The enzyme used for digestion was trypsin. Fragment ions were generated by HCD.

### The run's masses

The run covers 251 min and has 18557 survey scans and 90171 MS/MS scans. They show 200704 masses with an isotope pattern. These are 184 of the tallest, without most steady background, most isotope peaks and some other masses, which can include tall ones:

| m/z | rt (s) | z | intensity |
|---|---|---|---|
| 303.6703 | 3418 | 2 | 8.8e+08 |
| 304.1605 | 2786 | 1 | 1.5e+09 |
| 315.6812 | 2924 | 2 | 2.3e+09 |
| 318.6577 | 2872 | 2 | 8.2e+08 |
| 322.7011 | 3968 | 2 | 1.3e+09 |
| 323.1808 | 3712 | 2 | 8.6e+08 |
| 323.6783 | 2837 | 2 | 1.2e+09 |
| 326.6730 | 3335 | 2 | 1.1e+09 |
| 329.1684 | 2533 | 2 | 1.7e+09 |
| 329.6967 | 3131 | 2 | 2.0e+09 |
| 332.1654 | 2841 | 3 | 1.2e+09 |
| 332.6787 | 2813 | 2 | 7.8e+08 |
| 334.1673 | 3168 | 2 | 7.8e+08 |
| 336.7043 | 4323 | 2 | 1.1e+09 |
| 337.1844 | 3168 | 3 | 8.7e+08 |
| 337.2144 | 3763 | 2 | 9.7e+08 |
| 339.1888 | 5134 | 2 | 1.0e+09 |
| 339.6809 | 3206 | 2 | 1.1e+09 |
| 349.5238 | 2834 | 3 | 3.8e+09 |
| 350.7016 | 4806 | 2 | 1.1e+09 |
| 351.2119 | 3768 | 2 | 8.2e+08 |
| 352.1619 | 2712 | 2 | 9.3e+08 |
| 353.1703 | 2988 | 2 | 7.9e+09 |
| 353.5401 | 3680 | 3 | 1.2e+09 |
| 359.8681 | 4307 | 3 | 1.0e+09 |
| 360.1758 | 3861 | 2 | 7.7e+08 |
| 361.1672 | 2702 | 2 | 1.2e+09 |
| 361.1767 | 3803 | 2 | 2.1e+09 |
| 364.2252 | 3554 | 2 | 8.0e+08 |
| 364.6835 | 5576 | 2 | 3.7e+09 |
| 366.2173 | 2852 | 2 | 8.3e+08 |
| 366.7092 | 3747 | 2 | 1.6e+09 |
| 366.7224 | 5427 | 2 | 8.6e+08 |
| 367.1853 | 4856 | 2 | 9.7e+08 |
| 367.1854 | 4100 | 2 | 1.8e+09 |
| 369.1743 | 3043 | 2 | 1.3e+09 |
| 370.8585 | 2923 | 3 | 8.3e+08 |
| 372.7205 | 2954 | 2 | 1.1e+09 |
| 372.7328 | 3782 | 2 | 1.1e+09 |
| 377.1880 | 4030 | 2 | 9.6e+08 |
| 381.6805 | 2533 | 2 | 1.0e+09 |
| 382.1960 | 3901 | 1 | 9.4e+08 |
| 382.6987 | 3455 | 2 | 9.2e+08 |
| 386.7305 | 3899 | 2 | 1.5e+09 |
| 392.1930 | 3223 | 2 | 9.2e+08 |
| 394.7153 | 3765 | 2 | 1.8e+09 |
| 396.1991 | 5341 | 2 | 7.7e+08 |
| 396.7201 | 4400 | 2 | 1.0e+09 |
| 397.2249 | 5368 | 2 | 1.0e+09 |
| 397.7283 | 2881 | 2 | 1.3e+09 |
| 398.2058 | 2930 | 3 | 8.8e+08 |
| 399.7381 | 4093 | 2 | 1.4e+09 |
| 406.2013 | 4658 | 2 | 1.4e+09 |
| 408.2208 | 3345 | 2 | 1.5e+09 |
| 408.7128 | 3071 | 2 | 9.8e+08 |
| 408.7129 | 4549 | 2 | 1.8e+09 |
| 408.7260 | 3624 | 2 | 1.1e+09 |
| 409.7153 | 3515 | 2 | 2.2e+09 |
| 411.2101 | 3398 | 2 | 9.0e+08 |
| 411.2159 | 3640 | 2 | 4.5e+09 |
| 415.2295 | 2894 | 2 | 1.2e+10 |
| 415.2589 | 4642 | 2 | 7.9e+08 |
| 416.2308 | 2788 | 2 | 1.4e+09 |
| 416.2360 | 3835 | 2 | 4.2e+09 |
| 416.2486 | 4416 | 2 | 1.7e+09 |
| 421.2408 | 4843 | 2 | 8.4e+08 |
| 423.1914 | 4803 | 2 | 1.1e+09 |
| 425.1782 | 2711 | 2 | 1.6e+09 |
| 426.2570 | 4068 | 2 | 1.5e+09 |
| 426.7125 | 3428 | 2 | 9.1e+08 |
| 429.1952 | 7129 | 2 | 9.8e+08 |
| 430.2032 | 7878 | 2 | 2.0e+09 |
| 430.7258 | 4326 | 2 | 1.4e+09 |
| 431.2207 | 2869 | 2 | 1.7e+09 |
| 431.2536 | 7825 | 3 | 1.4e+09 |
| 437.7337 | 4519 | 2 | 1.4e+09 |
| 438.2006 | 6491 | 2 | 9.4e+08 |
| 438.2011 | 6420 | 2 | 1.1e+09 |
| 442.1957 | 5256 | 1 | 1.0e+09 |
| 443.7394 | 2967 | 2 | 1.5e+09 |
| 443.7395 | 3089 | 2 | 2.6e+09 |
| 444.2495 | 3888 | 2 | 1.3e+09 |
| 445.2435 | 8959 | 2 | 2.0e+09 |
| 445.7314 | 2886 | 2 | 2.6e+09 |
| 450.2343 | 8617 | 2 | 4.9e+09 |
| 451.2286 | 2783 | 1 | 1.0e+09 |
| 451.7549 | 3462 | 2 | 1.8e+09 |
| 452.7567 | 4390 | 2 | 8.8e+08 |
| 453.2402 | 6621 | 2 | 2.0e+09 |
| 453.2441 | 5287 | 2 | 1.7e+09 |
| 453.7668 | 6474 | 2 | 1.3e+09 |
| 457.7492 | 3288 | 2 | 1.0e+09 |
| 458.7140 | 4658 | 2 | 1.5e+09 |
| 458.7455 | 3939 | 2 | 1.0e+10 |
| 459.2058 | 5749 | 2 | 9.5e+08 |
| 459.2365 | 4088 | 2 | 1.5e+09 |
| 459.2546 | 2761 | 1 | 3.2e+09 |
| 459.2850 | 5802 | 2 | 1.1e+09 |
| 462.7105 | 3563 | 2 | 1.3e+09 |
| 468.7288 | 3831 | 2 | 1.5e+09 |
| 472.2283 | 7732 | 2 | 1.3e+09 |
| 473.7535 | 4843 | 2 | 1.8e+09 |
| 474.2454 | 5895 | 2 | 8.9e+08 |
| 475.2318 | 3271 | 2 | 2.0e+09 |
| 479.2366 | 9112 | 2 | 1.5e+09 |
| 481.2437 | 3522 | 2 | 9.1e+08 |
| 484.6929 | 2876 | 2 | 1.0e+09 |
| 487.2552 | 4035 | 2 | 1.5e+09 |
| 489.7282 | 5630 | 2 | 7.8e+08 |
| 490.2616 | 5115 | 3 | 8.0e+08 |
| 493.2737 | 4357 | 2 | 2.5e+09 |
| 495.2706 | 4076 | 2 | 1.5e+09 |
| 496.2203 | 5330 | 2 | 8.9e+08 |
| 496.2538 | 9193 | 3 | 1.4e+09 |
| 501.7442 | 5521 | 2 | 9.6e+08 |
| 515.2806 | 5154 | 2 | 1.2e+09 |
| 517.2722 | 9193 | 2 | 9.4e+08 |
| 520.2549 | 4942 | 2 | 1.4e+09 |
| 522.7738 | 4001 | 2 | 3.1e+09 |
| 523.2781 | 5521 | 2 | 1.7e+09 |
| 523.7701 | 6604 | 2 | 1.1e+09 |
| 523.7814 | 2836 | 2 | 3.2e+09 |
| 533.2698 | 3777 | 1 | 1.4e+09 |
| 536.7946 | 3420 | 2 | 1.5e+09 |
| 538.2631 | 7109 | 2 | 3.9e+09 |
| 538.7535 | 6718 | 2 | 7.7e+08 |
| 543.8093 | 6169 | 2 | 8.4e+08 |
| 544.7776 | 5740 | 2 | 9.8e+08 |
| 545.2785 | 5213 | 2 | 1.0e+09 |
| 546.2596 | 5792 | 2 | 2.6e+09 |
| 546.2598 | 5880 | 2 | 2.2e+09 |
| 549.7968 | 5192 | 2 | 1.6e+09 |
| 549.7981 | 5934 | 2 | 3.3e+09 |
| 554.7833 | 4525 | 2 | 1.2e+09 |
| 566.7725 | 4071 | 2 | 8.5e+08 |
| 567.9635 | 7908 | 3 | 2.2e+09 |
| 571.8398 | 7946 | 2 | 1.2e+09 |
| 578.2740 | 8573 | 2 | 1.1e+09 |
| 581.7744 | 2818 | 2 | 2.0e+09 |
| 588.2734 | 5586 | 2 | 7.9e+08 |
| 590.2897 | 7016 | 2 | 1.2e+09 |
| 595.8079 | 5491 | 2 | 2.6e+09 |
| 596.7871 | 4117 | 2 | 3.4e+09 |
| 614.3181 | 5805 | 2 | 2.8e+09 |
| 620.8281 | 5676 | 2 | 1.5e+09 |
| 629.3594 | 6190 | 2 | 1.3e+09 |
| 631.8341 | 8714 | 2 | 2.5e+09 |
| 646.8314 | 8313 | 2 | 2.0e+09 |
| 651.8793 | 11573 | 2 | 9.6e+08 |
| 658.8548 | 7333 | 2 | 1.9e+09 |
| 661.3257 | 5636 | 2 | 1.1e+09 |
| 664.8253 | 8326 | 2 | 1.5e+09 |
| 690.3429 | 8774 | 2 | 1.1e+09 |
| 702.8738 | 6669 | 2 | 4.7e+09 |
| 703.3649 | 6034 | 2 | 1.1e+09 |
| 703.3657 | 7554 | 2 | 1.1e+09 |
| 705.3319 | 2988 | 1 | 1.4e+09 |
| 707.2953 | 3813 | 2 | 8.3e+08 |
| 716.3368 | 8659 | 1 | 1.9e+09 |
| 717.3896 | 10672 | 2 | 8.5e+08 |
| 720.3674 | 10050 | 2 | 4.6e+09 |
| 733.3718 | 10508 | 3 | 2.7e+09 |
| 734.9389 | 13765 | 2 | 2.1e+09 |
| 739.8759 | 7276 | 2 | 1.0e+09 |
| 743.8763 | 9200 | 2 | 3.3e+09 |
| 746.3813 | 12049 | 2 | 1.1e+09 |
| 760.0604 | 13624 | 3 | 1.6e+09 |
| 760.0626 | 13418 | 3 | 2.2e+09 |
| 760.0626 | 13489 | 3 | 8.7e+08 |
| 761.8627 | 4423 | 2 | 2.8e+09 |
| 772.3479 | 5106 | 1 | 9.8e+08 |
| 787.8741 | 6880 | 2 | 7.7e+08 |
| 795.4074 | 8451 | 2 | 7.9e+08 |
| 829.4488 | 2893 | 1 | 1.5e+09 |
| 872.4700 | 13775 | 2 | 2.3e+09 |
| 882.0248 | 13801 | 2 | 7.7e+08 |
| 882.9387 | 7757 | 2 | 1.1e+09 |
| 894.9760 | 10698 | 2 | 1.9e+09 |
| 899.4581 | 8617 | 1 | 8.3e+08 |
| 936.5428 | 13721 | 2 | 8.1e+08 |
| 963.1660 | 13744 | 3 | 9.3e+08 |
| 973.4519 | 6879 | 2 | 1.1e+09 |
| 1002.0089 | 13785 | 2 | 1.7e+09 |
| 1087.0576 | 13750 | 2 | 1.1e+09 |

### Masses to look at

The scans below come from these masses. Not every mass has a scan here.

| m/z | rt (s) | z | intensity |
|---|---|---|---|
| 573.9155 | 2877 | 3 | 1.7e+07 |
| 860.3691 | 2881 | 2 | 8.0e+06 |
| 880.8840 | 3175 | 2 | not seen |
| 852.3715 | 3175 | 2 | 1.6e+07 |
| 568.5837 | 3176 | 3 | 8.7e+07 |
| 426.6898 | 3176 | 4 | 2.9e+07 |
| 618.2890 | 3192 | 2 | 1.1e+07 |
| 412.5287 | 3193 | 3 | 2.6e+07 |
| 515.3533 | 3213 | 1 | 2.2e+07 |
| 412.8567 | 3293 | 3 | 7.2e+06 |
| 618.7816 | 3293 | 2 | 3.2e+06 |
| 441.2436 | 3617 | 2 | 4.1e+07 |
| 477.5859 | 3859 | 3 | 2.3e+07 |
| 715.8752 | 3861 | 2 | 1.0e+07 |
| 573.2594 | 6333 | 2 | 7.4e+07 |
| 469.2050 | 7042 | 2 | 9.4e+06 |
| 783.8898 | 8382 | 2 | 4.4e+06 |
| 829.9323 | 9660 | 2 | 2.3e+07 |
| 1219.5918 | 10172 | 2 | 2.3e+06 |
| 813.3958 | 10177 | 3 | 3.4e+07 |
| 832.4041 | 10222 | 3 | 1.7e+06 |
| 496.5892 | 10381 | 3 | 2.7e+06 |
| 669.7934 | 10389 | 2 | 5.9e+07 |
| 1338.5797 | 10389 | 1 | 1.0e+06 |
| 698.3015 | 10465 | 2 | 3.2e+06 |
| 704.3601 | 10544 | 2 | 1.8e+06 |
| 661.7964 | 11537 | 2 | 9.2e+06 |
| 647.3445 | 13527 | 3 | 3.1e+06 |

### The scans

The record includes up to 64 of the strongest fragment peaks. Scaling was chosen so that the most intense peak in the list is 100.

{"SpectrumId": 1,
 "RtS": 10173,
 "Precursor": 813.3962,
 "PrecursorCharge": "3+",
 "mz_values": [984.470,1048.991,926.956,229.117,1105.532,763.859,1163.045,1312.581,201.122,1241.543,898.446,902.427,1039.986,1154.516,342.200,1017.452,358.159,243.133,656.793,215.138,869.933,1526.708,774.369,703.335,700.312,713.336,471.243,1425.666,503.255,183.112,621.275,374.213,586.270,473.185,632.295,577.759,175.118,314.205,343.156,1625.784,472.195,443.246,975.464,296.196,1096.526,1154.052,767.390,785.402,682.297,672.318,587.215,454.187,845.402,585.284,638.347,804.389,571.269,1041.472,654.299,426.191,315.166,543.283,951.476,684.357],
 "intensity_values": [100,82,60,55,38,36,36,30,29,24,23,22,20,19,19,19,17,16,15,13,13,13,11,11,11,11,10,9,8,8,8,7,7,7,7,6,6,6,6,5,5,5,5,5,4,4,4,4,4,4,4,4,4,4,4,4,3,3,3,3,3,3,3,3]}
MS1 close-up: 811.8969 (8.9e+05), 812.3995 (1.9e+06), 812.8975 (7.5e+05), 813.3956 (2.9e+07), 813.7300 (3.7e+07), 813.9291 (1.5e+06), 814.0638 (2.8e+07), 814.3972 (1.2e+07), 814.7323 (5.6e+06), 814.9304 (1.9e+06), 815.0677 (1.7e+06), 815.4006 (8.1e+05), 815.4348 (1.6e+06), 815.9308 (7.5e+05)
Candidates: {"IDIEDGGIVTIASHDGAAAEEAQR": 0.99}
Fragment assignments: {"y1": 175.118, "a2": 201.122, "int. TI": 215.138, "b2": 229.117, "int. IE": 243.133, "a3": 314.205, "b3": 342.200, "int. DIE": 358.159, "y3": 374.213, "a4": 443.246, "b4": 471.243, "int. DIED": 473.185, "y4": 503.255, "y11 2+": 577.759, "b5": 586.270, "y12 2+": 621.275, "y5": 632.295, "y13 2+": 656.793, "a7": 672.318, "b7-H2O": 682.297, "b7": 700.312, "y6": 703.335, "y14 2+": 713.336, "y15 2+": 763.859, "y7": 774.369, "y16-H2O 2+": 804.389, "y8": 845.402, "y17 2+": 869.933, "y18 2+": 898.446, "y9": 902.427, "y19 2+": 926.956, "y20-H2O 2+": 975.464, "y20 2+": 984.470, "y10": 1017.452, "y21-H2O 2+": 1039.986, "y21 2+": 1048.991, "y22-H2O 2+": 1096.526, "y22 2+": 1105.532, "y11": 1154.516, "y23 2+": 1163.045, "y12": 1241.543, "y13": 1312.581, "y14": 1425.666, "y15": 1526.708, "y16": 1625.784}

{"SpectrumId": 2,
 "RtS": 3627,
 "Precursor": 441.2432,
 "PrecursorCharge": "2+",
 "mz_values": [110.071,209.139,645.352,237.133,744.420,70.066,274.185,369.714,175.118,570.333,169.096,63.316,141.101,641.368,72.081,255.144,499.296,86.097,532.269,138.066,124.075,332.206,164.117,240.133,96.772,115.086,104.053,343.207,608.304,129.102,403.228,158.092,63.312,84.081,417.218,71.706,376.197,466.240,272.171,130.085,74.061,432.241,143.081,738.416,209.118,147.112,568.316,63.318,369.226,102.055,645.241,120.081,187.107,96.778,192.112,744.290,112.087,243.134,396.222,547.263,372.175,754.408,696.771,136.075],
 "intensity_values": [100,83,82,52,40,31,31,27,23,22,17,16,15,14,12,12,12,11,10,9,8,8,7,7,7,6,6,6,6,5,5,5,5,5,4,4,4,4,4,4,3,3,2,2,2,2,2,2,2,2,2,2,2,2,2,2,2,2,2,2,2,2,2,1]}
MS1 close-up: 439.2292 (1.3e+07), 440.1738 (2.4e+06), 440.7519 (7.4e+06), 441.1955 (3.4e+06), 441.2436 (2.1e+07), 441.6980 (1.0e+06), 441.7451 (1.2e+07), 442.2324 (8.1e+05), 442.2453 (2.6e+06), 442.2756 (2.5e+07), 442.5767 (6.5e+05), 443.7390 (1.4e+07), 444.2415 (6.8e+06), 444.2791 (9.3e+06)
Candidates: {"HVLEEVR": 0.99}
Fragment assignments: {"immonium V": 72.081, "immonium L/I": 86.097, "immonium E": 102.055, "immonium H": 110.071, "immonium R-NH3": 112.087, "y1-NH3": 158.092, "y1": 175.118, "a2": 209.139, "b2": 237.133, "b4 2+": 240.133, "int. LE": 243.134, "y2": 274.185, "b3-H2O": 332.206, "int. LEE": 372.175, "y3": 403.228, "precursor-H2O 2+": 432.241, "y4": 532.269, "b5": 608.304, "y5": 645.352, "y6": 744.420}

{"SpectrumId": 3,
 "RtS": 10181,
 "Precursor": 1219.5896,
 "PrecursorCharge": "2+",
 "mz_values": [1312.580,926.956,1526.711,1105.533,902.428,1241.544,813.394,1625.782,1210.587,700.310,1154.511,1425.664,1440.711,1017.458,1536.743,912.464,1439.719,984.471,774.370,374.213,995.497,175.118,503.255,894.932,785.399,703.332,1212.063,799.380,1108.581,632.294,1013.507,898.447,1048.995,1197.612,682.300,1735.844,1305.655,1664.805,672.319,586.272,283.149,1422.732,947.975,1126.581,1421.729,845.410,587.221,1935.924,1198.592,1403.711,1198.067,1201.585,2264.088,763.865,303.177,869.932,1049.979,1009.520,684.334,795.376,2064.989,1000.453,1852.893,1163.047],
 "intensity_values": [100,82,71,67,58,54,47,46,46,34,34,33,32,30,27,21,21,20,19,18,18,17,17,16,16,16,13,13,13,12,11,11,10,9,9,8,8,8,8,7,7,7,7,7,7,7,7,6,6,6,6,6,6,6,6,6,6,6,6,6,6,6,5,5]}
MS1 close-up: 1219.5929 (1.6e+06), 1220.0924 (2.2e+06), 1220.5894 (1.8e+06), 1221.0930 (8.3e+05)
The same neutral mass as scan 1, at another charge and at about the same time. Recurring here: that scan's y16, y17 2+, y18 2+, y19 2+, y20 2+, y21 2+, y22 2+ and y23 2+.
Candidates: {"IDIEDGGIVTIASHDGAAAEEAQR": 0.99}
Fragment assignments: {"y1": 175.118, "y2": 303.177, "y3": 374.213, "y4": 503.255, "b5": 586.272, "y5": 632.294, "a7": 672.319, "b7-H2O": 682.300, "b7": 700.310, "y6": 703.332, "y15 2+": 763.865, "y7": 774.370, "a8": 785.399, "b8-H2O": 795.376, "b8": 813.394, "y8": 845.410, "y17 2+": 869.932, "b19-H2O 2+": 894.932, "y18 2+": 898.447, "y9": 902.428, "b9": 912.464, "y19 2+": 926.956, "y20 2+": 984.471, "b10-H2O": 995.497, "b10": 1013.507, "y10": 1017.458, "y21 2+": 1048.995, "y22 2+": 1105.533, "b11-H2O": 1108.581, "y11": 1154.511, "y23 2+": 1163.047, "precursor-H2O 2+": 1210.587, "y12": 1241.544, "y13": 1312.580, "b14-H2O": 1403.711, "b14": 1421.729, "b14 iso1": 1422.732, "y14": 1425.664, "y15": 1526.711, "b15": 1536.743, "y16": 1625.782, "b17": 1664.805, "b18": 1735.844, "y19": 1852.893, "b20": 1935.924}

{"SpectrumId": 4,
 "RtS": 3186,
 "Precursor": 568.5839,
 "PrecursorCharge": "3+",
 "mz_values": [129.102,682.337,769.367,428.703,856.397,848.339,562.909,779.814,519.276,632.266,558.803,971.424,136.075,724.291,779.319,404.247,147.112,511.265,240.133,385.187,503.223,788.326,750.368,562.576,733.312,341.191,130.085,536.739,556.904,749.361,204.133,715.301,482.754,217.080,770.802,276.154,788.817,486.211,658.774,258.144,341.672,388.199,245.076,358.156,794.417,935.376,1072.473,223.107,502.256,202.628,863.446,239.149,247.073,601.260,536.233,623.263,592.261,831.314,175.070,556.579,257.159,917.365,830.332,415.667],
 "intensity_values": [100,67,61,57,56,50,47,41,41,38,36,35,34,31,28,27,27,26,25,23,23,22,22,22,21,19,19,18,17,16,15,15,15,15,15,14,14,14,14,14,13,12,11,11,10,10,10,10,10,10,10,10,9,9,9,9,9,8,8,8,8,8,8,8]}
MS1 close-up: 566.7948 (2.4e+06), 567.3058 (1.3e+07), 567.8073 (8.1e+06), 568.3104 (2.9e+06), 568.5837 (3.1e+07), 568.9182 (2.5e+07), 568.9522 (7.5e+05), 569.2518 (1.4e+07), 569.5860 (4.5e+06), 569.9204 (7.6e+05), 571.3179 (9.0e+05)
Candidates: {"KQMDETDSSYDKEK": 0.99}
Fragment assignments: {"y1-H2O": 129.102, "y1-NH3": 130.085, "immonium Y": 136.075, "y1": 147.112, "int. SS": 175.070, "y3 2+": 202.628, "int. TD": 217.080, "b2-H2O": 239.149, "b2-NH3": 240.133, "int. DE": 245.076, "int. MD": 247.073, "b2": 257.159, "y2-H2O": 258.144, "y2": 276.154, "y5 2+": 341.672, "b6-H2O 2+": 358.156, "y6 2+": 385.187, "b3": 388.199, "y3": 404.247, "b7-H2O 2+": 415.667, "y7 2+": 428.703, "y8 2+": 486.211, "b4": 503.223, "y4": 519.276, "int. YDKE": 536.233, "y9 2+": 536.739, "precursor-H2O 3+": 562.576, "precursor-NH3 3+": 562.909, "y10-H2O 2+": 592.261, "y10 2+": 601.260, "b5": 632.266, "y11 2+": 658.774, "y5": 682.337, "b6-H2O": 715.301, "y12 2+": 724.291, "b6": 733.312, "y6": 769.367, "b13-NH3 2+": 770.802, "b13 2+": 779.319, "y13-NH3 2+": 779.814, "y13 2+": 788.326, "b7-H2O": 830.332, "b7-NH3": 831.314, "b7": 848.339, "y7": 856.397, "b8-H2O": 917.365, "b8": 935.376, "y8": 971.424, "y9": 1072.473}

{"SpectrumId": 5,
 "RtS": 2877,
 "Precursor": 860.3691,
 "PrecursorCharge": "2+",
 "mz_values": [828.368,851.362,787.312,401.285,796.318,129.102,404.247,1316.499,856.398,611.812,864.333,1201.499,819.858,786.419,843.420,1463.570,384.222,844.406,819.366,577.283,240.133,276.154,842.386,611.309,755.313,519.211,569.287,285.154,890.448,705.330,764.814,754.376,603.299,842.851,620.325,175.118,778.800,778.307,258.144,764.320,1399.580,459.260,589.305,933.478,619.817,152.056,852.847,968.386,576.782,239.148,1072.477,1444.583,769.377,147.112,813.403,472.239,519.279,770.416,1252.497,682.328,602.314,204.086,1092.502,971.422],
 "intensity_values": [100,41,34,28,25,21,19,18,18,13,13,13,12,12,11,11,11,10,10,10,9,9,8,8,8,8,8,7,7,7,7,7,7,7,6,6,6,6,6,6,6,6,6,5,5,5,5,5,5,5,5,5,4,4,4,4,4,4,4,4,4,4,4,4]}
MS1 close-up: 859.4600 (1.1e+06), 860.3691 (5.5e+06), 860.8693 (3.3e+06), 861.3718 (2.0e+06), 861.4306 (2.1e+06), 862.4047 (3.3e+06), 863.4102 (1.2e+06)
Against scan 4, the neutral mass is about 15.99 Da heavier. Shared peaks include that scan's y2, y3, y4, y5, y6, y7, y8 and y9. Moved by the same mass, divided by the ion's charge: that scan's b4 to 519.211, b7 to 864.333, b13 2+ to 787.312, y13 2+ to 796.318.
Candidates: {"KQM(+15.99)DETDSSYDKEK": 0.99}
Fragment assignments: {"y1-H2O": 129.102, "y1": 147.112, "b2-H2O": 239.148, "b2-NH3": 240.133, "y2-H2O": 258.144, "y2": 276.154, "y3": 404.247, "b4": 519.211, "y4": 519.279, "y5": 682.328, "y13-CH4SO 2+": 764.320, "y6": 769.377, "b13-H2O 2+": 778.307, "b13-NH3 2+": 778.800, "b13 2+": 787.312, "y13 2+": 796.318, "precursor-CH4SO 2+": 828.368, "precursor-H2O 2+": 851.362, "y7": 856.398, "b7": 864.333, "y8": 971.422, "y9": 1072.477, "y10": 1201.499, "b11": 1316.499, "y12-CH4SO": 1399.580, "b12": 1444.583, "y12": 1463.570}

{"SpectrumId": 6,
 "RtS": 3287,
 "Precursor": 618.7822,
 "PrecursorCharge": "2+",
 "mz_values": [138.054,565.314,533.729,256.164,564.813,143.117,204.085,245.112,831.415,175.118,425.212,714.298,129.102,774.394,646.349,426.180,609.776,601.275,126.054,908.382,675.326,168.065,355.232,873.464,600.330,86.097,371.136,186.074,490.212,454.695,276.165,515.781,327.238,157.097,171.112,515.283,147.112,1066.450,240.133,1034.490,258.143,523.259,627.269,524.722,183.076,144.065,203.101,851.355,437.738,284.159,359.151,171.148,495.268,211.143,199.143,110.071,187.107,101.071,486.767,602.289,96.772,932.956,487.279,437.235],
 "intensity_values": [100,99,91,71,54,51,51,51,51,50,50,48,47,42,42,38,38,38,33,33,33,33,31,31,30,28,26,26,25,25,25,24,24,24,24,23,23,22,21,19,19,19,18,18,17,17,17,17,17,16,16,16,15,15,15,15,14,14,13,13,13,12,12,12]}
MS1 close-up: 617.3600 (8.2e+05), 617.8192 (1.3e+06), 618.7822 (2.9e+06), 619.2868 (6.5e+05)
Candidates: {"GISAGHSSN(+0.98)SYR": 0.98}
Fragment assignments: {"immonium L/I": 86.097, "immonium H": 110.071, "a2": 143.117, "b2": 171.112, "y1": 175.118, "b3-H2O": 240.133, "b3": 258.143, "y3": 425.212, "y7 2+": 426.180, "y8 2+": 454.695, "y9 2+": 490.212, "a6": 495.268, "b6": 523.259, "y10-H2O 2+": 524.722, "y10 2+": 533.729, "precursor-H2O 2+": 609.776, "y5": 627.269, "y6": 714.298, "y7": 851.355, "y8": 908.382, "y10": 1066.450}

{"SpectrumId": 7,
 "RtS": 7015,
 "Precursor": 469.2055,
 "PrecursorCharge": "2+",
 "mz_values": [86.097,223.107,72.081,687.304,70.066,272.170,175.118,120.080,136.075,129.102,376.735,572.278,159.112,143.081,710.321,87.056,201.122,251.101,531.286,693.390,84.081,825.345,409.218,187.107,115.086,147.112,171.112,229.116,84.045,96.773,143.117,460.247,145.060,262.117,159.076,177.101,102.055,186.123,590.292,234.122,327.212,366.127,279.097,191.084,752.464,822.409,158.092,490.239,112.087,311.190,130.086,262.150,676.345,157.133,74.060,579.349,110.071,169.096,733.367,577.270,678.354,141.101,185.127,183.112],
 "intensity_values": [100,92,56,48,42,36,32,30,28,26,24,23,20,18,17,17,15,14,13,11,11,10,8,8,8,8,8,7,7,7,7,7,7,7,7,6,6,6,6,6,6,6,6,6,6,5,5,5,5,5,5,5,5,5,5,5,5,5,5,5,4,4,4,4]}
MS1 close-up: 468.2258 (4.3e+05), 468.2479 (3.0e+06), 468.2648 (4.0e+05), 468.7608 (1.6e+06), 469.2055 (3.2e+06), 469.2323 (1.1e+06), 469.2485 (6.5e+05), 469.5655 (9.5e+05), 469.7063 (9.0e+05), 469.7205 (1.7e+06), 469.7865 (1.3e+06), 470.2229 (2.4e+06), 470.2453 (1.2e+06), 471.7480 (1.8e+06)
Candidates: {"SYDYFSR": 0.99}
Fragment assignments: {"immonium R-NH3": 112.087, "immonium F": 120.080, "immonium Y": 136.075, "y1-NH3": 158.092, "y1": 175.118, "a2": 223.107, "b2": 251.101, "y2": 262.150, "b3": 366.127, "y3": 409.218, "y4": 572.278, "y5": 687.304}

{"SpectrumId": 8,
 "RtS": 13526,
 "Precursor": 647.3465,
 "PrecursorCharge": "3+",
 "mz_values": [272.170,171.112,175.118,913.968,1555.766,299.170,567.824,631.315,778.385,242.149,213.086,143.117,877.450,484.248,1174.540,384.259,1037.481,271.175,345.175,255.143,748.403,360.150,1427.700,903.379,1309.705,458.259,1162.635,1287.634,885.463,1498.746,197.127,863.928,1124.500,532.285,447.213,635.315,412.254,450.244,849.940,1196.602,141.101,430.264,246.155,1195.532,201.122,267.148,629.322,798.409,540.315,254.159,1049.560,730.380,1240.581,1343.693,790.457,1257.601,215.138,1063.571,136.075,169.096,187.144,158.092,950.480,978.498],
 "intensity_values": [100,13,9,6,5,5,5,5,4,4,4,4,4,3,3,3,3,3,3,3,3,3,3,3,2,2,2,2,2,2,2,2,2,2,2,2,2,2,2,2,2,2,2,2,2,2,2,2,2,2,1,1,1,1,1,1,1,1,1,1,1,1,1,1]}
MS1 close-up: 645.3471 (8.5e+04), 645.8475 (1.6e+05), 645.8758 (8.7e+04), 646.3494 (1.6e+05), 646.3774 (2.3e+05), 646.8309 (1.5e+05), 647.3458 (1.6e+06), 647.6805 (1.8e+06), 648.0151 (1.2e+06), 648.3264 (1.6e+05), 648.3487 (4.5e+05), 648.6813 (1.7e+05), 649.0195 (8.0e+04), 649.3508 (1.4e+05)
Candidates: {"LGAGLQILHC(+57.02)VFFPDPR": 0.99}
Fragment assignments: {"a2": 143.117, "y1-NH3": 158.092, "b2": 171.112, "y1": 175.118, "int. PD": 213.086, "b3": 242.149, "y2-H2O": 254.159, "y2-NH3": 255.143, "a4": 271.175, "y2": 272.170, "b4": 299.170, "a5": 384.259, "b5": 412.254, "y4": 484.248, "b10 2+": 532.285, "b6": 540.315, "y5": 631.315, "y10-H2O 2+": 635.315, "y6": 778.385, "y14 2+": 849.940, "y7": 877.450, "y15 2+": 885.463, "y16 2+": 913.968, "y8": 1037.481, "b10": 1063.571, "b11": 1162.635, "y9": 1174.540, "y10": 1287.634, "b12": 1309.705}

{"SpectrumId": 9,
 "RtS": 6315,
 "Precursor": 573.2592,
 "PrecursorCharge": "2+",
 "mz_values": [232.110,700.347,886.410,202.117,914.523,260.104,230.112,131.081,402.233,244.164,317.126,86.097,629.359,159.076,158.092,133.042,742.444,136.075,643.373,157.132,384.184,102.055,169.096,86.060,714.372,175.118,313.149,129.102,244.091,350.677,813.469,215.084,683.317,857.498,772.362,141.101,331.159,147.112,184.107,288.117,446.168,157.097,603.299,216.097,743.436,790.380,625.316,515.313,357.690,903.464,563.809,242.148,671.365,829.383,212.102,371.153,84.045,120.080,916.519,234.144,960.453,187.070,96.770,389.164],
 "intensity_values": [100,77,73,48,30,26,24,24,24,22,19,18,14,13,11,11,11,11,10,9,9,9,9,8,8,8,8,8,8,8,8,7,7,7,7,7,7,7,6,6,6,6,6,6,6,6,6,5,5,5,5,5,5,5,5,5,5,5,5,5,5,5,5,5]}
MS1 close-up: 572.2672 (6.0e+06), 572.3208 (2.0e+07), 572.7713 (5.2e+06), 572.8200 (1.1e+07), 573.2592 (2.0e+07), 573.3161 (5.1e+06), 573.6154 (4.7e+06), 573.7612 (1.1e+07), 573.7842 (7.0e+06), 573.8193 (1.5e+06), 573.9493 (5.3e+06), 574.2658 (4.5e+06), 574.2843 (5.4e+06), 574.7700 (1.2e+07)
Candidates: {"C(+57.02)VGEPWNQR": 0.99}
Fragment assignments: {"immonium E-H2O": 84.045, "immonium E": 102.055, "int. VG-CO": 129.102, "a1": 133.042, "int. VG": 157.097, "y1-NH3": 158.092, "int. GE-CO": 159.076, "y1": 175.118, "int. GE": 187.070, "a2": 232.110, "b2": 260.104, "b3": 317.126, "y5 2+": 350.677, "b4": 446.168, "y4": 603.299, "y5-NH3": 683.317, "y5": 700.347, "y6": 829.383, "y7": 886.410}

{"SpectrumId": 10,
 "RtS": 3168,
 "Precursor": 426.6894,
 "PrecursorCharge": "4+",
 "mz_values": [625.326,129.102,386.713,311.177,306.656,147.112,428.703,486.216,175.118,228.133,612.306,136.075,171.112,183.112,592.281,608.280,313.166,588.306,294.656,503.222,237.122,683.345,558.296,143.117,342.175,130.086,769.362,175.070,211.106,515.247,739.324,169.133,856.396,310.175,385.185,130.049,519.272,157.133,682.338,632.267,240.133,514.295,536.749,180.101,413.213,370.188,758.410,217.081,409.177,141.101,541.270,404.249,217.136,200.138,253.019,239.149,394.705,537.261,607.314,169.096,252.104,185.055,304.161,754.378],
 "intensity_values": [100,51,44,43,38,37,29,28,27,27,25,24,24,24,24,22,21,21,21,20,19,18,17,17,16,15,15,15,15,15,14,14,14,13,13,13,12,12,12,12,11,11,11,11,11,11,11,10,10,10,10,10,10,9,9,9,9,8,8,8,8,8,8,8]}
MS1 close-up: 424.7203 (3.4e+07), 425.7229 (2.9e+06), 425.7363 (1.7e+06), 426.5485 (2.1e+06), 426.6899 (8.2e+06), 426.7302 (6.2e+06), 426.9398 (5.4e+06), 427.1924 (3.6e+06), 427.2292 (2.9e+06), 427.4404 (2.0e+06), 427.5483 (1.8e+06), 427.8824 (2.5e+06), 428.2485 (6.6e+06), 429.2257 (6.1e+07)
The same neutral mass as scan 4, at another charge and at about the same time. Shared peaks include that scan's y4, y5, y6, y6 2+, y7, y7 2+, y8 2+ and y9 2+.
Candidates: {"KQMDETDSSYDKEK": 0.99}
Fragment assignments: {"y1-H2O": 129.102, "y1-NH3": 130.086, "immonium Y": 136.075, "y1": 147.112, "b2-H2O": 239.149, "b2-NH3": 240.133, "b3-H2O": 370.188, "y6 2+": 385.185, "y3": 404.249, "y7 2+": 428.703, "y8 2+": 486.216, "b4": 503.222, "y4": 519.272, "y9 2+": 536.749, "b5": 632.267, "y5": 682.338, "y6": 769.362, "y7": 856.396}

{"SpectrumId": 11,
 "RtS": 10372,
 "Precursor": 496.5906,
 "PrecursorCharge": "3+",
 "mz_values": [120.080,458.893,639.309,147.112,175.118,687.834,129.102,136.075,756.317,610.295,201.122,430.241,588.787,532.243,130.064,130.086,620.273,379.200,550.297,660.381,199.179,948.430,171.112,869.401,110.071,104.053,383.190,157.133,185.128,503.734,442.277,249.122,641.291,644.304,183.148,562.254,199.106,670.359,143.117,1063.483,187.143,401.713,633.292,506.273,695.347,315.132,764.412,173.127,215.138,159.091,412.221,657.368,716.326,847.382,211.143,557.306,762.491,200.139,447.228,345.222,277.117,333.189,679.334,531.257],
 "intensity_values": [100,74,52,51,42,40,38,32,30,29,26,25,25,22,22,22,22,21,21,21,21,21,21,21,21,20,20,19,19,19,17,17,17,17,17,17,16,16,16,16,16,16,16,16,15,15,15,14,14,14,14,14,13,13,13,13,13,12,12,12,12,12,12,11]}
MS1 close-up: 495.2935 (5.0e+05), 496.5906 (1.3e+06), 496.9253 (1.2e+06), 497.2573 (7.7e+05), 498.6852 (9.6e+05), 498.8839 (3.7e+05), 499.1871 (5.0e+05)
Candidates: {"LPTLGHIDFDTMK": 0.99}
Fragment assignments: {"immonium M": 104.053, "immonium H": 110.071, "immonium F": 120.080, "y1-H2O": 129.102, "y1-NH3": 130.086, "y1": 147.112, "a2": 183.148, "b2": 211.143, "y3": 379.200, "y12 3+": 458.893, "y8 2+": 503.734, "y9 2+": 532.243, "y10 2+": 588.787, "y11 2+": 639.309, "y5": 641.291, "y12 2+": 687.834, "y6": 756.317, "y7": 869.401, "y9": 1063.483}

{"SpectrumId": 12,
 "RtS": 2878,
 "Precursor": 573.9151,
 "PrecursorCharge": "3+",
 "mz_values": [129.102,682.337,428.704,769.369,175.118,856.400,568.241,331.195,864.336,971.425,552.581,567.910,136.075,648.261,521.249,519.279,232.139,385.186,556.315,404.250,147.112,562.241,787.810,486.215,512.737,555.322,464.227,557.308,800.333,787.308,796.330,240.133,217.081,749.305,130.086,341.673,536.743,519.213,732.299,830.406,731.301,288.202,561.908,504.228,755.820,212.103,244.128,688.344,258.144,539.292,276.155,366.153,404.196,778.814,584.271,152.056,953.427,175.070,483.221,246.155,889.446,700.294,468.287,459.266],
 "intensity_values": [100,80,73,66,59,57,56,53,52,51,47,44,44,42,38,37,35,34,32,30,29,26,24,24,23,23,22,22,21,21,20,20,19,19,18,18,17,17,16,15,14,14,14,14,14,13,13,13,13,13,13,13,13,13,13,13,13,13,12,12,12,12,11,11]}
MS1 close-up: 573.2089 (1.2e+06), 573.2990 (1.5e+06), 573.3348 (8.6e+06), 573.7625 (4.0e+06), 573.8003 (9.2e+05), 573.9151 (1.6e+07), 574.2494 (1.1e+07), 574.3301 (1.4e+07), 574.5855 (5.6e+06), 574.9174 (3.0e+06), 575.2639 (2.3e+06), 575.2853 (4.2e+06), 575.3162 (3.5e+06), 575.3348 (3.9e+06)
Same neutral mass as scan 5, in a different charge state and at about the same time. Recurring here: that scan's y2, y3, y4, y5, y6, y7, y8 and y13 2+.
Candidates: {"KQM(+15.99)DETDSSYDKEK": 0.99}
Fragment assignments: {"y1-H2O": 129.102, "y1-NH3": 130.086, "immonium Y": 136.075, "y1": 147.112, "int. SS": 175.070, "int. TD": 217.081, "b2-NH3": 240.133, "int. DK": 244.128, "y2-H2O": 258.144, "y2": 276.155, "y5 2+": 341.673, "b6-H2O 2+": 366.153, "y6 2+": 385.186, "b3": 404.196, "y3": 404.250, "y7 2+": 428.704, "y8 2+": 486.215, "b4": 519.213, "y4": 519.279, "y9 2+": 536.743, "precursor-CH4SO 3+": 552.581, "precursor-H2O 3+": 567.910, "precursor-NH3 3+": 568.241, "b5": 648.261, "y5": 682.337, "y12-CH4SO 2+": 700.294, "b6-H2O": 731.301, "y12 2+": 732.299, "b6": 749.305, "y6": 769.369, "b13-NH3 2+": 778.814, "b13 2+": 787.308, "y13-NH3 2+": 787.810, "y13 2+": 796.330, "b7-CH4SO": 800.333, "y7": 856.400, "b7": 864.336, "y8-H2O": 953.427, "y8": 971.425}

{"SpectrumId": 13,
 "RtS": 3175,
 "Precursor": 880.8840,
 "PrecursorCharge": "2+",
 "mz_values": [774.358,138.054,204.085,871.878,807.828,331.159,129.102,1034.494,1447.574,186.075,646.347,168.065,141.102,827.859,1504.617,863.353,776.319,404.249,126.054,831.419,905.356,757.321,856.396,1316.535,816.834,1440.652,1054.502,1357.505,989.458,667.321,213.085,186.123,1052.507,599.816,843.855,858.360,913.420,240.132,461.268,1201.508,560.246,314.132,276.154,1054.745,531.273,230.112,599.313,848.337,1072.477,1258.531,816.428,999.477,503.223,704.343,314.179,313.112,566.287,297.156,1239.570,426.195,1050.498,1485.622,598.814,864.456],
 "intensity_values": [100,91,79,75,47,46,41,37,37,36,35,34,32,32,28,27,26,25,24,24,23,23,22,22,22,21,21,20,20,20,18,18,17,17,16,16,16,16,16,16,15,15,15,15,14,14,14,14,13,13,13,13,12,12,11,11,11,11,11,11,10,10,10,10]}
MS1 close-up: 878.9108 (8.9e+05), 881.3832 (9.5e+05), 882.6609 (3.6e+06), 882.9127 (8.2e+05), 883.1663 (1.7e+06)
Candidates: {"K(+57.02)QMDETDSSYDKEK": 0.50, "anything else": 0.50}
Fragment assignments: {"y1-H2O": 129.102, "y2": 276.154, "b2-NH3": 297.156, "b2": 314.179, "y3": 404.249, "b4": 560.246, "b13 2+": 807.828, "y7": 856.396, "precursor-H2O 2+": 871.878, "b7": 905.356, "y9": 1072.477, "y10": 1201.508, "y11": 1316.535, "b11": 1357.505, "y12": 1447.574, "b12": 1485.622}

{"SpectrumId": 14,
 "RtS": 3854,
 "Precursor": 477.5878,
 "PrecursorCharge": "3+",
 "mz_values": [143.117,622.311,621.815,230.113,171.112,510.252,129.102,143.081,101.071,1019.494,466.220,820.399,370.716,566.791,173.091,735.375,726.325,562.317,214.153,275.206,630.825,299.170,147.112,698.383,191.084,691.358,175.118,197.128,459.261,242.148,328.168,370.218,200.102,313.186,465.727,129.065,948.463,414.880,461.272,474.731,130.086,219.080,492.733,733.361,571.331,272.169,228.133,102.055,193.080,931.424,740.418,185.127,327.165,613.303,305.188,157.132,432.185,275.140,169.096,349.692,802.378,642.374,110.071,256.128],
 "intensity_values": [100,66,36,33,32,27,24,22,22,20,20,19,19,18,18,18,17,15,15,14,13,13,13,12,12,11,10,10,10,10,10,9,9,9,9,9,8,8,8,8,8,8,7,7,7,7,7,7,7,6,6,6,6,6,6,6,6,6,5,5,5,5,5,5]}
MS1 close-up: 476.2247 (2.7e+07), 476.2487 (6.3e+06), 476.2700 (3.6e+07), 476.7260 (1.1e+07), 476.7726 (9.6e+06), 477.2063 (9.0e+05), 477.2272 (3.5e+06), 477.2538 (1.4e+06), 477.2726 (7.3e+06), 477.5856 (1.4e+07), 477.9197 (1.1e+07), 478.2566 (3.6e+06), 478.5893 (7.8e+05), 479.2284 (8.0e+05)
Candidates: {"AVQLAQEETGEKK": 0.99}
Fragment assignments: {"immonium Q": 101.071, "immonium E": 102.055, "y1-H2O": 129.102, "y1-NH3": 130.086, "a2": 143.117, "y1": 147.112, "int. LA-CO": 157.132, "b2": 171.112, "int. LA": 185.127, "int. AQ": 200.102, "int. QL-CO": 214.153, "int. VQ": 228.133, "int. QL": 242.148, "y2": 275.206, "b3": 299.170, "int. QLA": 313.186, "y4": 461.272, "y8-H2O 2+": 465.727, "y8-NH3 2+": 466.220, "y8 2+": 474.731, "y9 2+": 510.252, "y5": 562.317, "y10 2+": 566.791, "y11-H2O 2+": 621.815, "y11-NH3 2+": 622.311, "y11 2+": 630.825, "y6": 691.358, "y7": 820.399, "y8-NH3": 931.424, "y8": 948.463, "y9": 1019.494}

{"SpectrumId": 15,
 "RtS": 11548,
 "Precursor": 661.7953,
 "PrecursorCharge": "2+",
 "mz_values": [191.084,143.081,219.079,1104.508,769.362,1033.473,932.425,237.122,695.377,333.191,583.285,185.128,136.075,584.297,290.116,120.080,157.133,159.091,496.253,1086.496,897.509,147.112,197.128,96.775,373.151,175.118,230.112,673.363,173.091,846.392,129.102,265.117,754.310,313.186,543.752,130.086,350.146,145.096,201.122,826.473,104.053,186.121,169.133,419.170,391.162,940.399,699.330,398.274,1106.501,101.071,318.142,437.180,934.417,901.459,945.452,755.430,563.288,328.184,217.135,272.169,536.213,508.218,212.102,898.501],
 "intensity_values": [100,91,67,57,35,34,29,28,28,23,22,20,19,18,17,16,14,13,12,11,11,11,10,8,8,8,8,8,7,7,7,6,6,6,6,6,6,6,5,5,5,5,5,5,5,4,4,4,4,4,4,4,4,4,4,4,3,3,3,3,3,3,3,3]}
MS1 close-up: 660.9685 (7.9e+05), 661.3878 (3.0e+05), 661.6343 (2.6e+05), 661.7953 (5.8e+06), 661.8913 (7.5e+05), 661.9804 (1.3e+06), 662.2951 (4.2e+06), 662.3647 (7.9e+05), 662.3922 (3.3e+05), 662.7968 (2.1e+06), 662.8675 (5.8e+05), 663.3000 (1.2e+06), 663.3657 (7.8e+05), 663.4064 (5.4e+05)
Candidates: {"SMATYWSYWK": 0.99}
Fragment assignments: {"immonium M": 104.053, "y1-H2O": 129.102, "y1-NH3": 130.086, "immonium Y": 136.075, "int. AT-CO": 145.096, "y1": 147.112, "immonium W": 159.091, "int. AT": 173.091, "a2": 191.084, "b2": 219.079, "int. TY-CO": 237.122, "int. TY": 265.117, "b3": 290.116, "y2": 333.191, "int. YW": 350.146, "b4-H2O": 373.151, "b4": 391.162, "int. YWS-H2O": 419.170, "int. YWS": 437.180, "y3": 496.253, "b5-H2O": 536.213, "y8-H2O 2+": 543.752, "y4": 583.285, "y5": 769.362, "y6": 932.425, "y7": 1033.473, "y8-H2O": 1086.496, "y8": 1104.508}

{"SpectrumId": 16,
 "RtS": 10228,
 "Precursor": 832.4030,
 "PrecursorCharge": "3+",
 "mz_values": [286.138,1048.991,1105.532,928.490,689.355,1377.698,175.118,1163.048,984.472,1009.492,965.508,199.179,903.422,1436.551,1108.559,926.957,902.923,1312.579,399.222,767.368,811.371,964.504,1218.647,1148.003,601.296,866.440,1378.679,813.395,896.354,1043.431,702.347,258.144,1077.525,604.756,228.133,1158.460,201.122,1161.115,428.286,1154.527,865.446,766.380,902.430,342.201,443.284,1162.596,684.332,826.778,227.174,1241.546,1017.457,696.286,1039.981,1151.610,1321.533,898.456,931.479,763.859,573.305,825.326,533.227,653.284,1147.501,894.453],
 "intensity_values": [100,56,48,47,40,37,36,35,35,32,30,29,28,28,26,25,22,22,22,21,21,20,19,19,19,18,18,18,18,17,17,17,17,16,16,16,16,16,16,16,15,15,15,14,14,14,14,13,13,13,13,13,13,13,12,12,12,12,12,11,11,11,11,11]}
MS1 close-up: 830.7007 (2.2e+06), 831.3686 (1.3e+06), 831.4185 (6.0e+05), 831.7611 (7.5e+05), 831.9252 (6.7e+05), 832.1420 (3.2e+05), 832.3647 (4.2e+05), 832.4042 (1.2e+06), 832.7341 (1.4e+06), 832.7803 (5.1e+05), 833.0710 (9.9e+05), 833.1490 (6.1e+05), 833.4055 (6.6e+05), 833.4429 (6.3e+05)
Relative to scan 1, this peptide measures about 57.02 Da heavier. The peaks in common include that scan's y12, y13, y15 2+, y19 2+, y20 2+, y21 2+, y22 2+ and y23 2+. Shifted by that mass: that scan's b2 to 286.138, b3 to 399.222.
Candidates: {"(+57.02)-IDIEDGGIVTIASHDGAAAEEAQR": 0.75, "anything else": 0.25}
Fragment assignments: {"y1": 175.118, "int. GGI": 228.133, "a2": 258.144, "b2": 286.138, "b3": 399.222, "y15 2+": 763.859, "y16 2+": 813.395, "y9": 902.430, "y19 2+": 926.957, "y20 2+": 984.472, "y10": 1017.457, "y21-H2O 2+": 1039.981, "y21 2+": 1048.991, "y22 2+": 1105.532, "y23 2+": 1163.048, "y12": 1241.546, "y13": 1312.579}

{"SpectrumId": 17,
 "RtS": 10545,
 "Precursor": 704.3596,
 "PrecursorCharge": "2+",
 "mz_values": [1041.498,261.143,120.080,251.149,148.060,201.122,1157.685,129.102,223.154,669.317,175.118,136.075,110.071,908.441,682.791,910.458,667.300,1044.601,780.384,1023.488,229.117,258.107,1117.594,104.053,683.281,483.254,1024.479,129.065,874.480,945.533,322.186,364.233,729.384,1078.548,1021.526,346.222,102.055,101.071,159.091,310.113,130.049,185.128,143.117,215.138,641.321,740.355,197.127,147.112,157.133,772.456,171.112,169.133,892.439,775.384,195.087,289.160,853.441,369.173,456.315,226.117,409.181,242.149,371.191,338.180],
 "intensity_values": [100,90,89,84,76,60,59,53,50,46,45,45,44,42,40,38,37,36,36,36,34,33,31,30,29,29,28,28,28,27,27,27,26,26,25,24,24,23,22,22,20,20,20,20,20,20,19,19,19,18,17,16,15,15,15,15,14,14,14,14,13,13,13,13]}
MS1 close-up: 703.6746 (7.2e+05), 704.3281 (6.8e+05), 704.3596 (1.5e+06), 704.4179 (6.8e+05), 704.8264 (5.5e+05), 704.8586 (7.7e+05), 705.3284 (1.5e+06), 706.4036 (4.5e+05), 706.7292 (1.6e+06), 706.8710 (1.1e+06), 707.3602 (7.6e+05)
Candidates: {"DLTGLQIAEEYR": 0.99}
Fragment assignments: {"immonium Q": 101.071, "immonium E": 102.055, "immonium Y": 136.075, "y1": 175.118, "a2": 201.122, "b2": 229.117, "y2": 338.180, "b4-H2O": 369.173, "y5": 667.300, "y6": 780.384, "y7": 908.441, "y8": 1021.526, "y9": 1078.548}

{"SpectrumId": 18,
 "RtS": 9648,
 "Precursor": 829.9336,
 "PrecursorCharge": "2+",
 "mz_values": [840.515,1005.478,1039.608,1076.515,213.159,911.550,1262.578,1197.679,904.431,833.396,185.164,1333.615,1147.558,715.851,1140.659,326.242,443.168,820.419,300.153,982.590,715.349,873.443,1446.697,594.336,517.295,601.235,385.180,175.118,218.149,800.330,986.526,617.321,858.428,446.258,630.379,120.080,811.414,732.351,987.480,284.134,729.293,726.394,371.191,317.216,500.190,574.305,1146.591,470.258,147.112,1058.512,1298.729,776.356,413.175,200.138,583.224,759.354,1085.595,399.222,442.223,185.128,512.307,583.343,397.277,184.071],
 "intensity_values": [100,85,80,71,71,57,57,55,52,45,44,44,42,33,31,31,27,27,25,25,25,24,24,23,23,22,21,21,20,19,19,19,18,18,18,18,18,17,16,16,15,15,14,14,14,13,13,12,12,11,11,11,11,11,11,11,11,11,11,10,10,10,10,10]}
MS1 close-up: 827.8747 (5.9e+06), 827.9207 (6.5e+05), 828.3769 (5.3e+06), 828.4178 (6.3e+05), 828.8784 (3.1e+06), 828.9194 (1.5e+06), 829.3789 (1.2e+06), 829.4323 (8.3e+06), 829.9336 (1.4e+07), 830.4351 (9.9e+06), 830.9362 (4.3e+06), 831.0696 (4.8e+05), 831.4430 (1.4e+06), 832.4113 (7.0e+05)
Candidates: {"LVLADAATATDGELE(+14.02)R": 0.45, "LVLADAATATDGE(+14.02)LER": 0.40, "anything else": 0.15}
Positional isomers that this scan does not fully resolve.
Fragment assignments for the leading candidate: {"y1": 175.118, "int. LA": 185.128, "a2": 185.164, "b2": 213.159, "int. LAD": 300.153, "b3": 326.242, "int. LADA": 371.191, "b4": 397.277, "int. VLAD": 399.222, "b5": 512.307, "b6": 583.343, "y5": 617.321, "y6": 732.351, "y7": 833.396, "y8": 904.431, "y9": 1005.478, "y10-H2O": 1058.512, "y10": 1076.515, "y11": 1147.558, "y12": 1262.578, "y13": 1333.615, "y14": 1446.697}

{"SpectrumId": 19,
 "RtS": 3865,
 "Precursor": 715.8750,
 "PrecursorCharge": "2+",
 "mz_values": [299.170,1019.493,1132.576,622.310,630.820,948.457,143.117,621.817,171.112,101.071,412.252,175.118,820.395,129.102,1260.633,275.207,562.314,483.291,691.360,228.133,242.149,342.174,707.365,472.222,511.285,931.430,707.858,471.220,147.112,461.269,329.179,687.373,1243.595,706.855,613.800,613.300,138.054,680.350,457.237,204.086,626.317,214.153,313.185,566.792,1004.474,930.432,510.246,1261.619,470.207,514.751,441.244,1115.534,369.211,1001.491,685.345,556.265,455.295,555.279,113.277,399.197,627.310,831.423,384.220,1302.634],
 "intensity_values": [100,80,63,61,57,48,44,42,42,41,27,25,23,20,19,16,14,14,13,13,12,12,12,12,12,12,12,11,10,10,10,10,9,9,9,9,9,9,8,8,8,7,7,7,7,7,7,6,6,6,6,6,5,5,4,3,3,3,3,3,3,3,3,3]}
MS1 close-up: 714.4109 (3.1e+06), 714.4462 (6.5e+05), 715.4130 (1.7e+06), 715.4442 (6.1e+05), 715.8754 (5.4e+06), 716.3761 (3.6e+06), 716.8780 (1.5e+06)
The same neutral mass as scan 14, in a different charge state and at about the same time. The peaks in common include that scan's y5, y6, y7, y8, y9, y9 2+, y10 2+ and y11 2+.
Candidates: {"AVQLAQEETGEKK": 0.99}
Fragment assignments: {"immonium Q": 101.071, "y1-H2O": 129.102, "a2": 143.117, "y1": 147.112, "b2": 171.112, "int. QL-CO": 214.153, "int. VQ": 228.133, "int. QL": 242.149, "y2": 275.207, "b3": 299.170, "int. QLA": 313.185, "b4": 412.252, "int. QLAQ": 441.244, "a5": 455.295, "y4": 461.269, "b5": 483.291, "y9 2+": 510.246, "y5": 562.314, "y10 2+": 566.792, "y11-H2O 2+": 621.817, "y11-NH3 2+": 622.310, "y11 2+": 630.820, "y12 2+": 680.350, "y6": 691.360, "precursor-NH3 2+": 707.365, "y7": 820.395, "y8-NH3": 931.430, "y8": 948.457, "y9-H2O": 1001.491, "y9": 1019.493, "y10": 1132.576, "y11": 1260.633}

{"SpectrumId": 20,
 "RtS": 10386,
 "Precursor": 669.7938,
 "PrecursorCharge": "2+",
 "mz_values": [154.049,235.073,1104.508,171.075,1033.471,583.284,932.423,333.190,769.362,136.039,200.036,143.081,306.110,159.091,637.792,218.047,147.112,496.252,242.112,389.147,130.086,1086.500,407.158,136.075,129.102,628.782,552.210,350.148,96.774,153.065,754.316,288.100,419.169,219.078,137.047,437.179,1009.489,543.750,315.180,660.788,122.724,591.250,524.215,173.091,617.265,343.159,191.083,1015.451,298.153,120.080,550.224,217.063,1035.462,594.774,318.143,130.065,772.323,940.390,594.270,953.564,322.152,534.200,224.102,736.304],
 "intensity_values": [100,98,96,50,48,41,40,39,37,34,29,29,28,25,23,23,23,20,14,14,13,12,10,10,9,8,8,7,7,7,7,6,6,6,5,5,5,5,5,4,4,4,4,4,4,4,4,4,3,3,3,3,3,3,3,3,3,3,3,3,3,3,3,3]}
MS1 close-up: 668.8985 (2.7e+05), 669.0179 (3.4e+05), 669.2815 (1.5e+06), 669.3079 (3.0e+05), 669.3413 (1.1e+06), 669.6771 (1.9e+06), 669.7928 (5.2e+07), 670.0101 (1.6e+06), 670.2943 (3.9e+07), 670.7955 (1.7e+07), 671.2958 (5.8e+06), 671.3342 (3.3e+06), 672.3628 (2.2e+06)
Against scan 15, the neutral mass is about 16.00 Da heavier. The peaks in common include scan 15's y1, y2, y3, y4, y5, y6, y7 and y8. Moved by the same mass: that scan's b2 to 235.073, b3 to 306.110, b4 to 407.158.
Candidates: {"SM(+15.99)ATYWSYWK": 0.99}
Fragment assignments: {"y1-H2O": 129.102, "y1-NH3": 130.086, "immonium Y": 136.075, "y1": 147.112, "immonium W": 159.091, "b2-CH4SO": 171.075, "int. AT": 173.091, "int. M(+15.99)A-CO": 191.083, "b2-H2O": 217.063, "int. M(+15.99)A": 219.078, "b2": 235.073, "b3-CH4SO": 242.112, "b3-H2O": 288.100, "b3": 306.110, "y2-H2O": 315.180, "int. YW-CO": 322.152, "y2": 333.190, "b4-CH4SO": 343.159, "int. YW": 350.148, "b4-H2O": 389.147, "b4": 407.158, "int. YWS-H2O": 419.169, "int. YWS": 437.179, "y3": 496.252, "y8-H2O 2+": 543.750, "b5-H2O": 552.210, "y4": 583.284, "y9-H2O 2+": 617.265, "precursor-CH4SO 2+": 637.792, "precursor-H2O 2+": 660.788, "y5": 769.362, "y6": 932.423, "y7": 1033.471, "y8-H2O": 1086.500, "y8": 1104.508}

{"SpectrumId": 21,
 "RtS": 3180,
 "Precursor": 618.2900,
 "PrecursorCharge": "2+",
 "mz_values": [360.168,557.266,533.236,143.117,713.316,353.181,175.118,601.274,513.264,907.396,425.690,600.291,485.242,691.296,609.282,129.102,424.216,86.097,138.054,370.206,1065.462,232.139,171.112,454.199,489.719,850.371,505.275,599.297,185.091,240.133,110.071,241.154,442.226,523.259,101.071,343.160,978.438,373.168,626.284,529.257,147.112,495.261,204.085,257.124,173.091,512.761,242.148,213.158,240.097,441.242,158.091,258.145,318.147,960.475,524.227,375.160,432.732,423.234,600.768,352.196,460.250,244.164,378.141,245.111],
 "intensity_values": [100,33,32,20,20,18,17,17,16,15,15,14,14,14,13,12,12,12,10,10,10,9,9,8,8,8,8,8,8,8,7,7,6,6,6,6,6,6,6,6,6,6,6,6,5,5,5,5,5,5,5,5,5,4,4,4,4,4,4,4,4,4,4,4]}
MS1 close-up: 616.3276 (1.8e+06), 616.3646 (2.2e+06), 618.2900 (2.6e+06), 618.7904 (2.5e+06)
Compared with scan 6, the neutral mass is about 0.98 Da lighter. Shared peaks include scan 6's b2, b3, b6 and y1. Moved by the same mass, divided by the ion's charge: that scan's y5 to 626.284, y6 to 713.316, y7 to 850.371, y7 2+ to 425.690, y8 to 907.396.
Candidates: {"GISAGHSSNSYR": 0.99}
Fragment assignments: {"immonium L/I": 86.097, "immonium H": 110.071, "a2": 143.117, "y1-NH3": 158.091, "b2": 171.112, "y1": 175.118, "b3-H2O": 240.133, "b3": 258.145, "y7 2+": 425.690, "y8 2+": 454.199, "y9 2+": 489.719, "a6": 495.261, "b6": 523.259, "y10-H2O 2+": 524.227, "y10 2+": 533.236, "precursor-H2O 2+": 609.282, "y5": 626.284, "y6": 713.316, "y7": 850.371, "y8": 907.396, "y9": 978.438, "y10": 1065.462}

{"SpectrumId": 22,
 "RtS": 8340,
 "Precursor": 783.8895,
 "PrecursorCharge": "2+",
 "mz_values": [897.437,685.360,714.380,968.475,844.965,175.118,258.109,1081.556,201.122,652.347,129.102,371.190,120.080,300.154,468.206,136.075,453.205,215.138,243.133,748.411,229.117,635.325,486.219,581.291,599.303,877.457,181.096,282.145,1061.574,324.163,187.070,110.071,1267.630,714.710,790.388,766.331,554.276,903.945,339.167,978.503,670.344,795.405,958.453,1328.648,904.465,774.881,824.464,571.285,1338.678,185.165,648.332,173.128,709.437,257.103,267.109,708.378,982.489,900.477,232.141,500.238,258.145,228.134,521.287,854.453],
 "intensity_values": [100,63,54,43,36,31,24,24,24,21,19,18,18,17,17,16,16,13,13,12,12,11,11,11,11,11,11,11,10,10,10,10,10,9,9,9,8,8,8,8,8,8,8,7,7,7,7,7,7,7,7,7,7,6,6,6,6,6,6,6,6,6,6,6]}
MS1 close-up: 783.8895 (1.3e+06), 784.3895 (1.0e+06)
Candidates: {"EVAGELAPDPLNADR": 0.99}
Fragment assignments: {"y1": 175.118, "int. GE": 187.070, "a2": 201.122, "int. EL-CO": 215.138, "int. LN": 228.134, "b2": 229.117, "int. EL": 243.133, "int. AGE": 258.109, "b3-H2O": 282.145, "b3": 300.154, "b4-H2O": 339.167, "int. AGEL": 371.190, "b5-H2O": 468.206, "b5": 486.219, "y5-NH3": 571.285, "b6-H2O": 581.291, "b6": 599.303, "b7": 670.344, "y6": 685.360, "precursor-H2O 2+": 774.881, "y8": 897.437, "y9": 968.475, "y10": 1081.556, "y12": 1267.630, "y13": 1338.678}

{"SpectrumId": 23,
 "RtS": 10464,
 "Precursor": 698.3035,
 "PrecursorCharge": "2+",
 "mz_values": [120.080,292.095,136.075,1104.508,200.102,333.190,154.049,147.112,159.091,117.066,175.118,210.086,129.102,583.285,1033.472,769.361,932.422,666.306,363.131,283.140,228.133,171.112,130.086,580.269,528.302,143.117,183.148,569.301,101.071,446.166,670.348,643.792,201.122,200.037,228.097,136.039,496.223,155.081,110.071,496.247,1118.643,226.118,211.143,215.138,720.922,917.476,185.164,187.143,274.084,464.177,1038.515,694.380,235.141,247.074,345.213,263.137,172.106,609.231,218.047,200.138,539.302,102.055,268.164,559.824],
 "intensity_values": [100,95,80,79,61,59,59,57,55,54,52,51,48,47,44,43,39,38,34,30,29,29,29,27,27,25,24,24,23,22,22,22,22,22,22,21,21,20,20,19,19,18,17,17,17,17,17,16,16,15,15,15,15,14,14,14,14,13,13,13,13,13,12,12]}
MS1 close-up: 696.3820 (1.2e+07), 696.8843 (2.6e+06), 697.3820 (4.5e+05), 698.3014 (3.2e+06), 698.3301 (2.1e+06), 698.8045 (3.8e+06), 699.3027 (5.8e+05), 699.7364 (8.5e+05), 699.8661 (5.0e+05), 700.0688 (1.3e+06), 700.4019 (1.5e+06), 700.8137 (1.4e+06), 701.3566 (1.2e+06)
Against scan 20, this peptide measures about 57.02 Da heavier. The peaks in common include that scan's y1, y2, y4, y5, y6, y7 and y8. Shifted by that mass: scan 20's b2 to 292.095, b3 to 363.131, b4 to 464.177.
Candidates: {"(+57.02)-SM(+15.99)ATYWSYWK": 0.90}
Fragment assignments: {"a1": 117.066, "y1-H2O": 129.102, "y1-NH3": 130.086, "immonium Y": 136.075, "y1": 147.112, "immonium W": 159.091, "b2-CH4SO": 228.097, "b2-H2O": 274.084, "b2": 292.095, "y2": 333.190, "b3": 363.131, "b4-H2O": 446.166, "b4": 464.177, "y4": 583.285, "b5-H2O": 609.231, "precursor-CH4SO 2+": 666.306, "y5": 769.361, "y6": 932.422, "y7": 1033.472, "y8": 1104.508}

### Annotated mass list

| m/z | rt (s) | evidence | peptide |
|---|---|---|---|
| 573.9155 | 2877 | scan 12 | KQM(+15.99)DETDSSYDKEK |
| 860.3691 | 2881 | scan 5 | KQM(+15.99)DETDSSYDKEK |
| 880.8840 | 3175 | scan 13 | K(+57.02)QMDETDSSYDKEK (only a guess) |
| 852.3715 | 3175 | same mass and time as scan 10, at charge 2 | KQMDETDSSYDKEK |
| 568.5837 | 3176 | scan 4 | KQMDETDSSYDKEK |
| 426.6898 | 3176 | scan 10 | KQMDETDSSYDKEK |
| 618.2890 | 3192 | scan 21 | GISAGHSSNSYR |
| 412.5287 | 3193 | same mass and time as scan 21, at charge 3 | GISAGHSSNSYR |
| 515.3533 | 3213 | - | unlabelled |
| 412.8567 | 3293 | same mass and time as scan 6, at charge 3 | GISAGHSSN(+0.98)SYR |
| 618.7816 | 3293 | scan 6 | GISAGHSSN(+0.98)SYR |
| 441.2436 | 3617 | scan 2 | HVLEEVR |
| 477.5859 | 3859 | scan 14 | AVQLAQEETGEKK |
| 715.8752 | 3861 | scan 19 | AVQLAQEETGEKK |
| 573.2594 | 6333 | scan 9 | C(+57.02)VGEPWNQR |
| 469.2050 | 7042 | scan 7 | SYDYFSR |
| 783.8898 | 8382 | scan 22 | EVAGELAPDPLNADR |
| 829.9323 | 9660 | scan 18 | LVLADAATATDGELE(+14.02)R (site uncertain) |
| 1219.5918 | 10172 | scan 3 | IDIEDGGIVTIASHDGAAAEEAQR |
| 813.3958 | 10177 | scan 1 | IDIEDGGIVTIASHDGAAAEEAQR |
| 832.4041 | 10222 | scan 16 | (+57.02)-IDIEDGGIVTIASHDGAAAEEAQR (uncertain) |
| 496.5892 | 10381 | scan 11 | LPTLGHIDFDTMK |
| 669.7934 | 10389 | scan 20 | SM(+15.99)ATYWSYWK |
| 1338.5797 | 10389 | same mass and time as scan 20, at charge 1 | SM(+15.99)ATYWSYWK |
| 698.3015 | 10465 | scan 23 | (+57.02)-SM(+15.99)ATYWSYWK |
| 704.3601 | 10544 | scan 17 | DLTGLQIAEEYR |
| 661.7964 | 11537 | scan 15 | SMATYWSYWK |
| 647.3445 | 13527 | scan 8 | LGAGLQILHC(+57.02)VFFPDPR |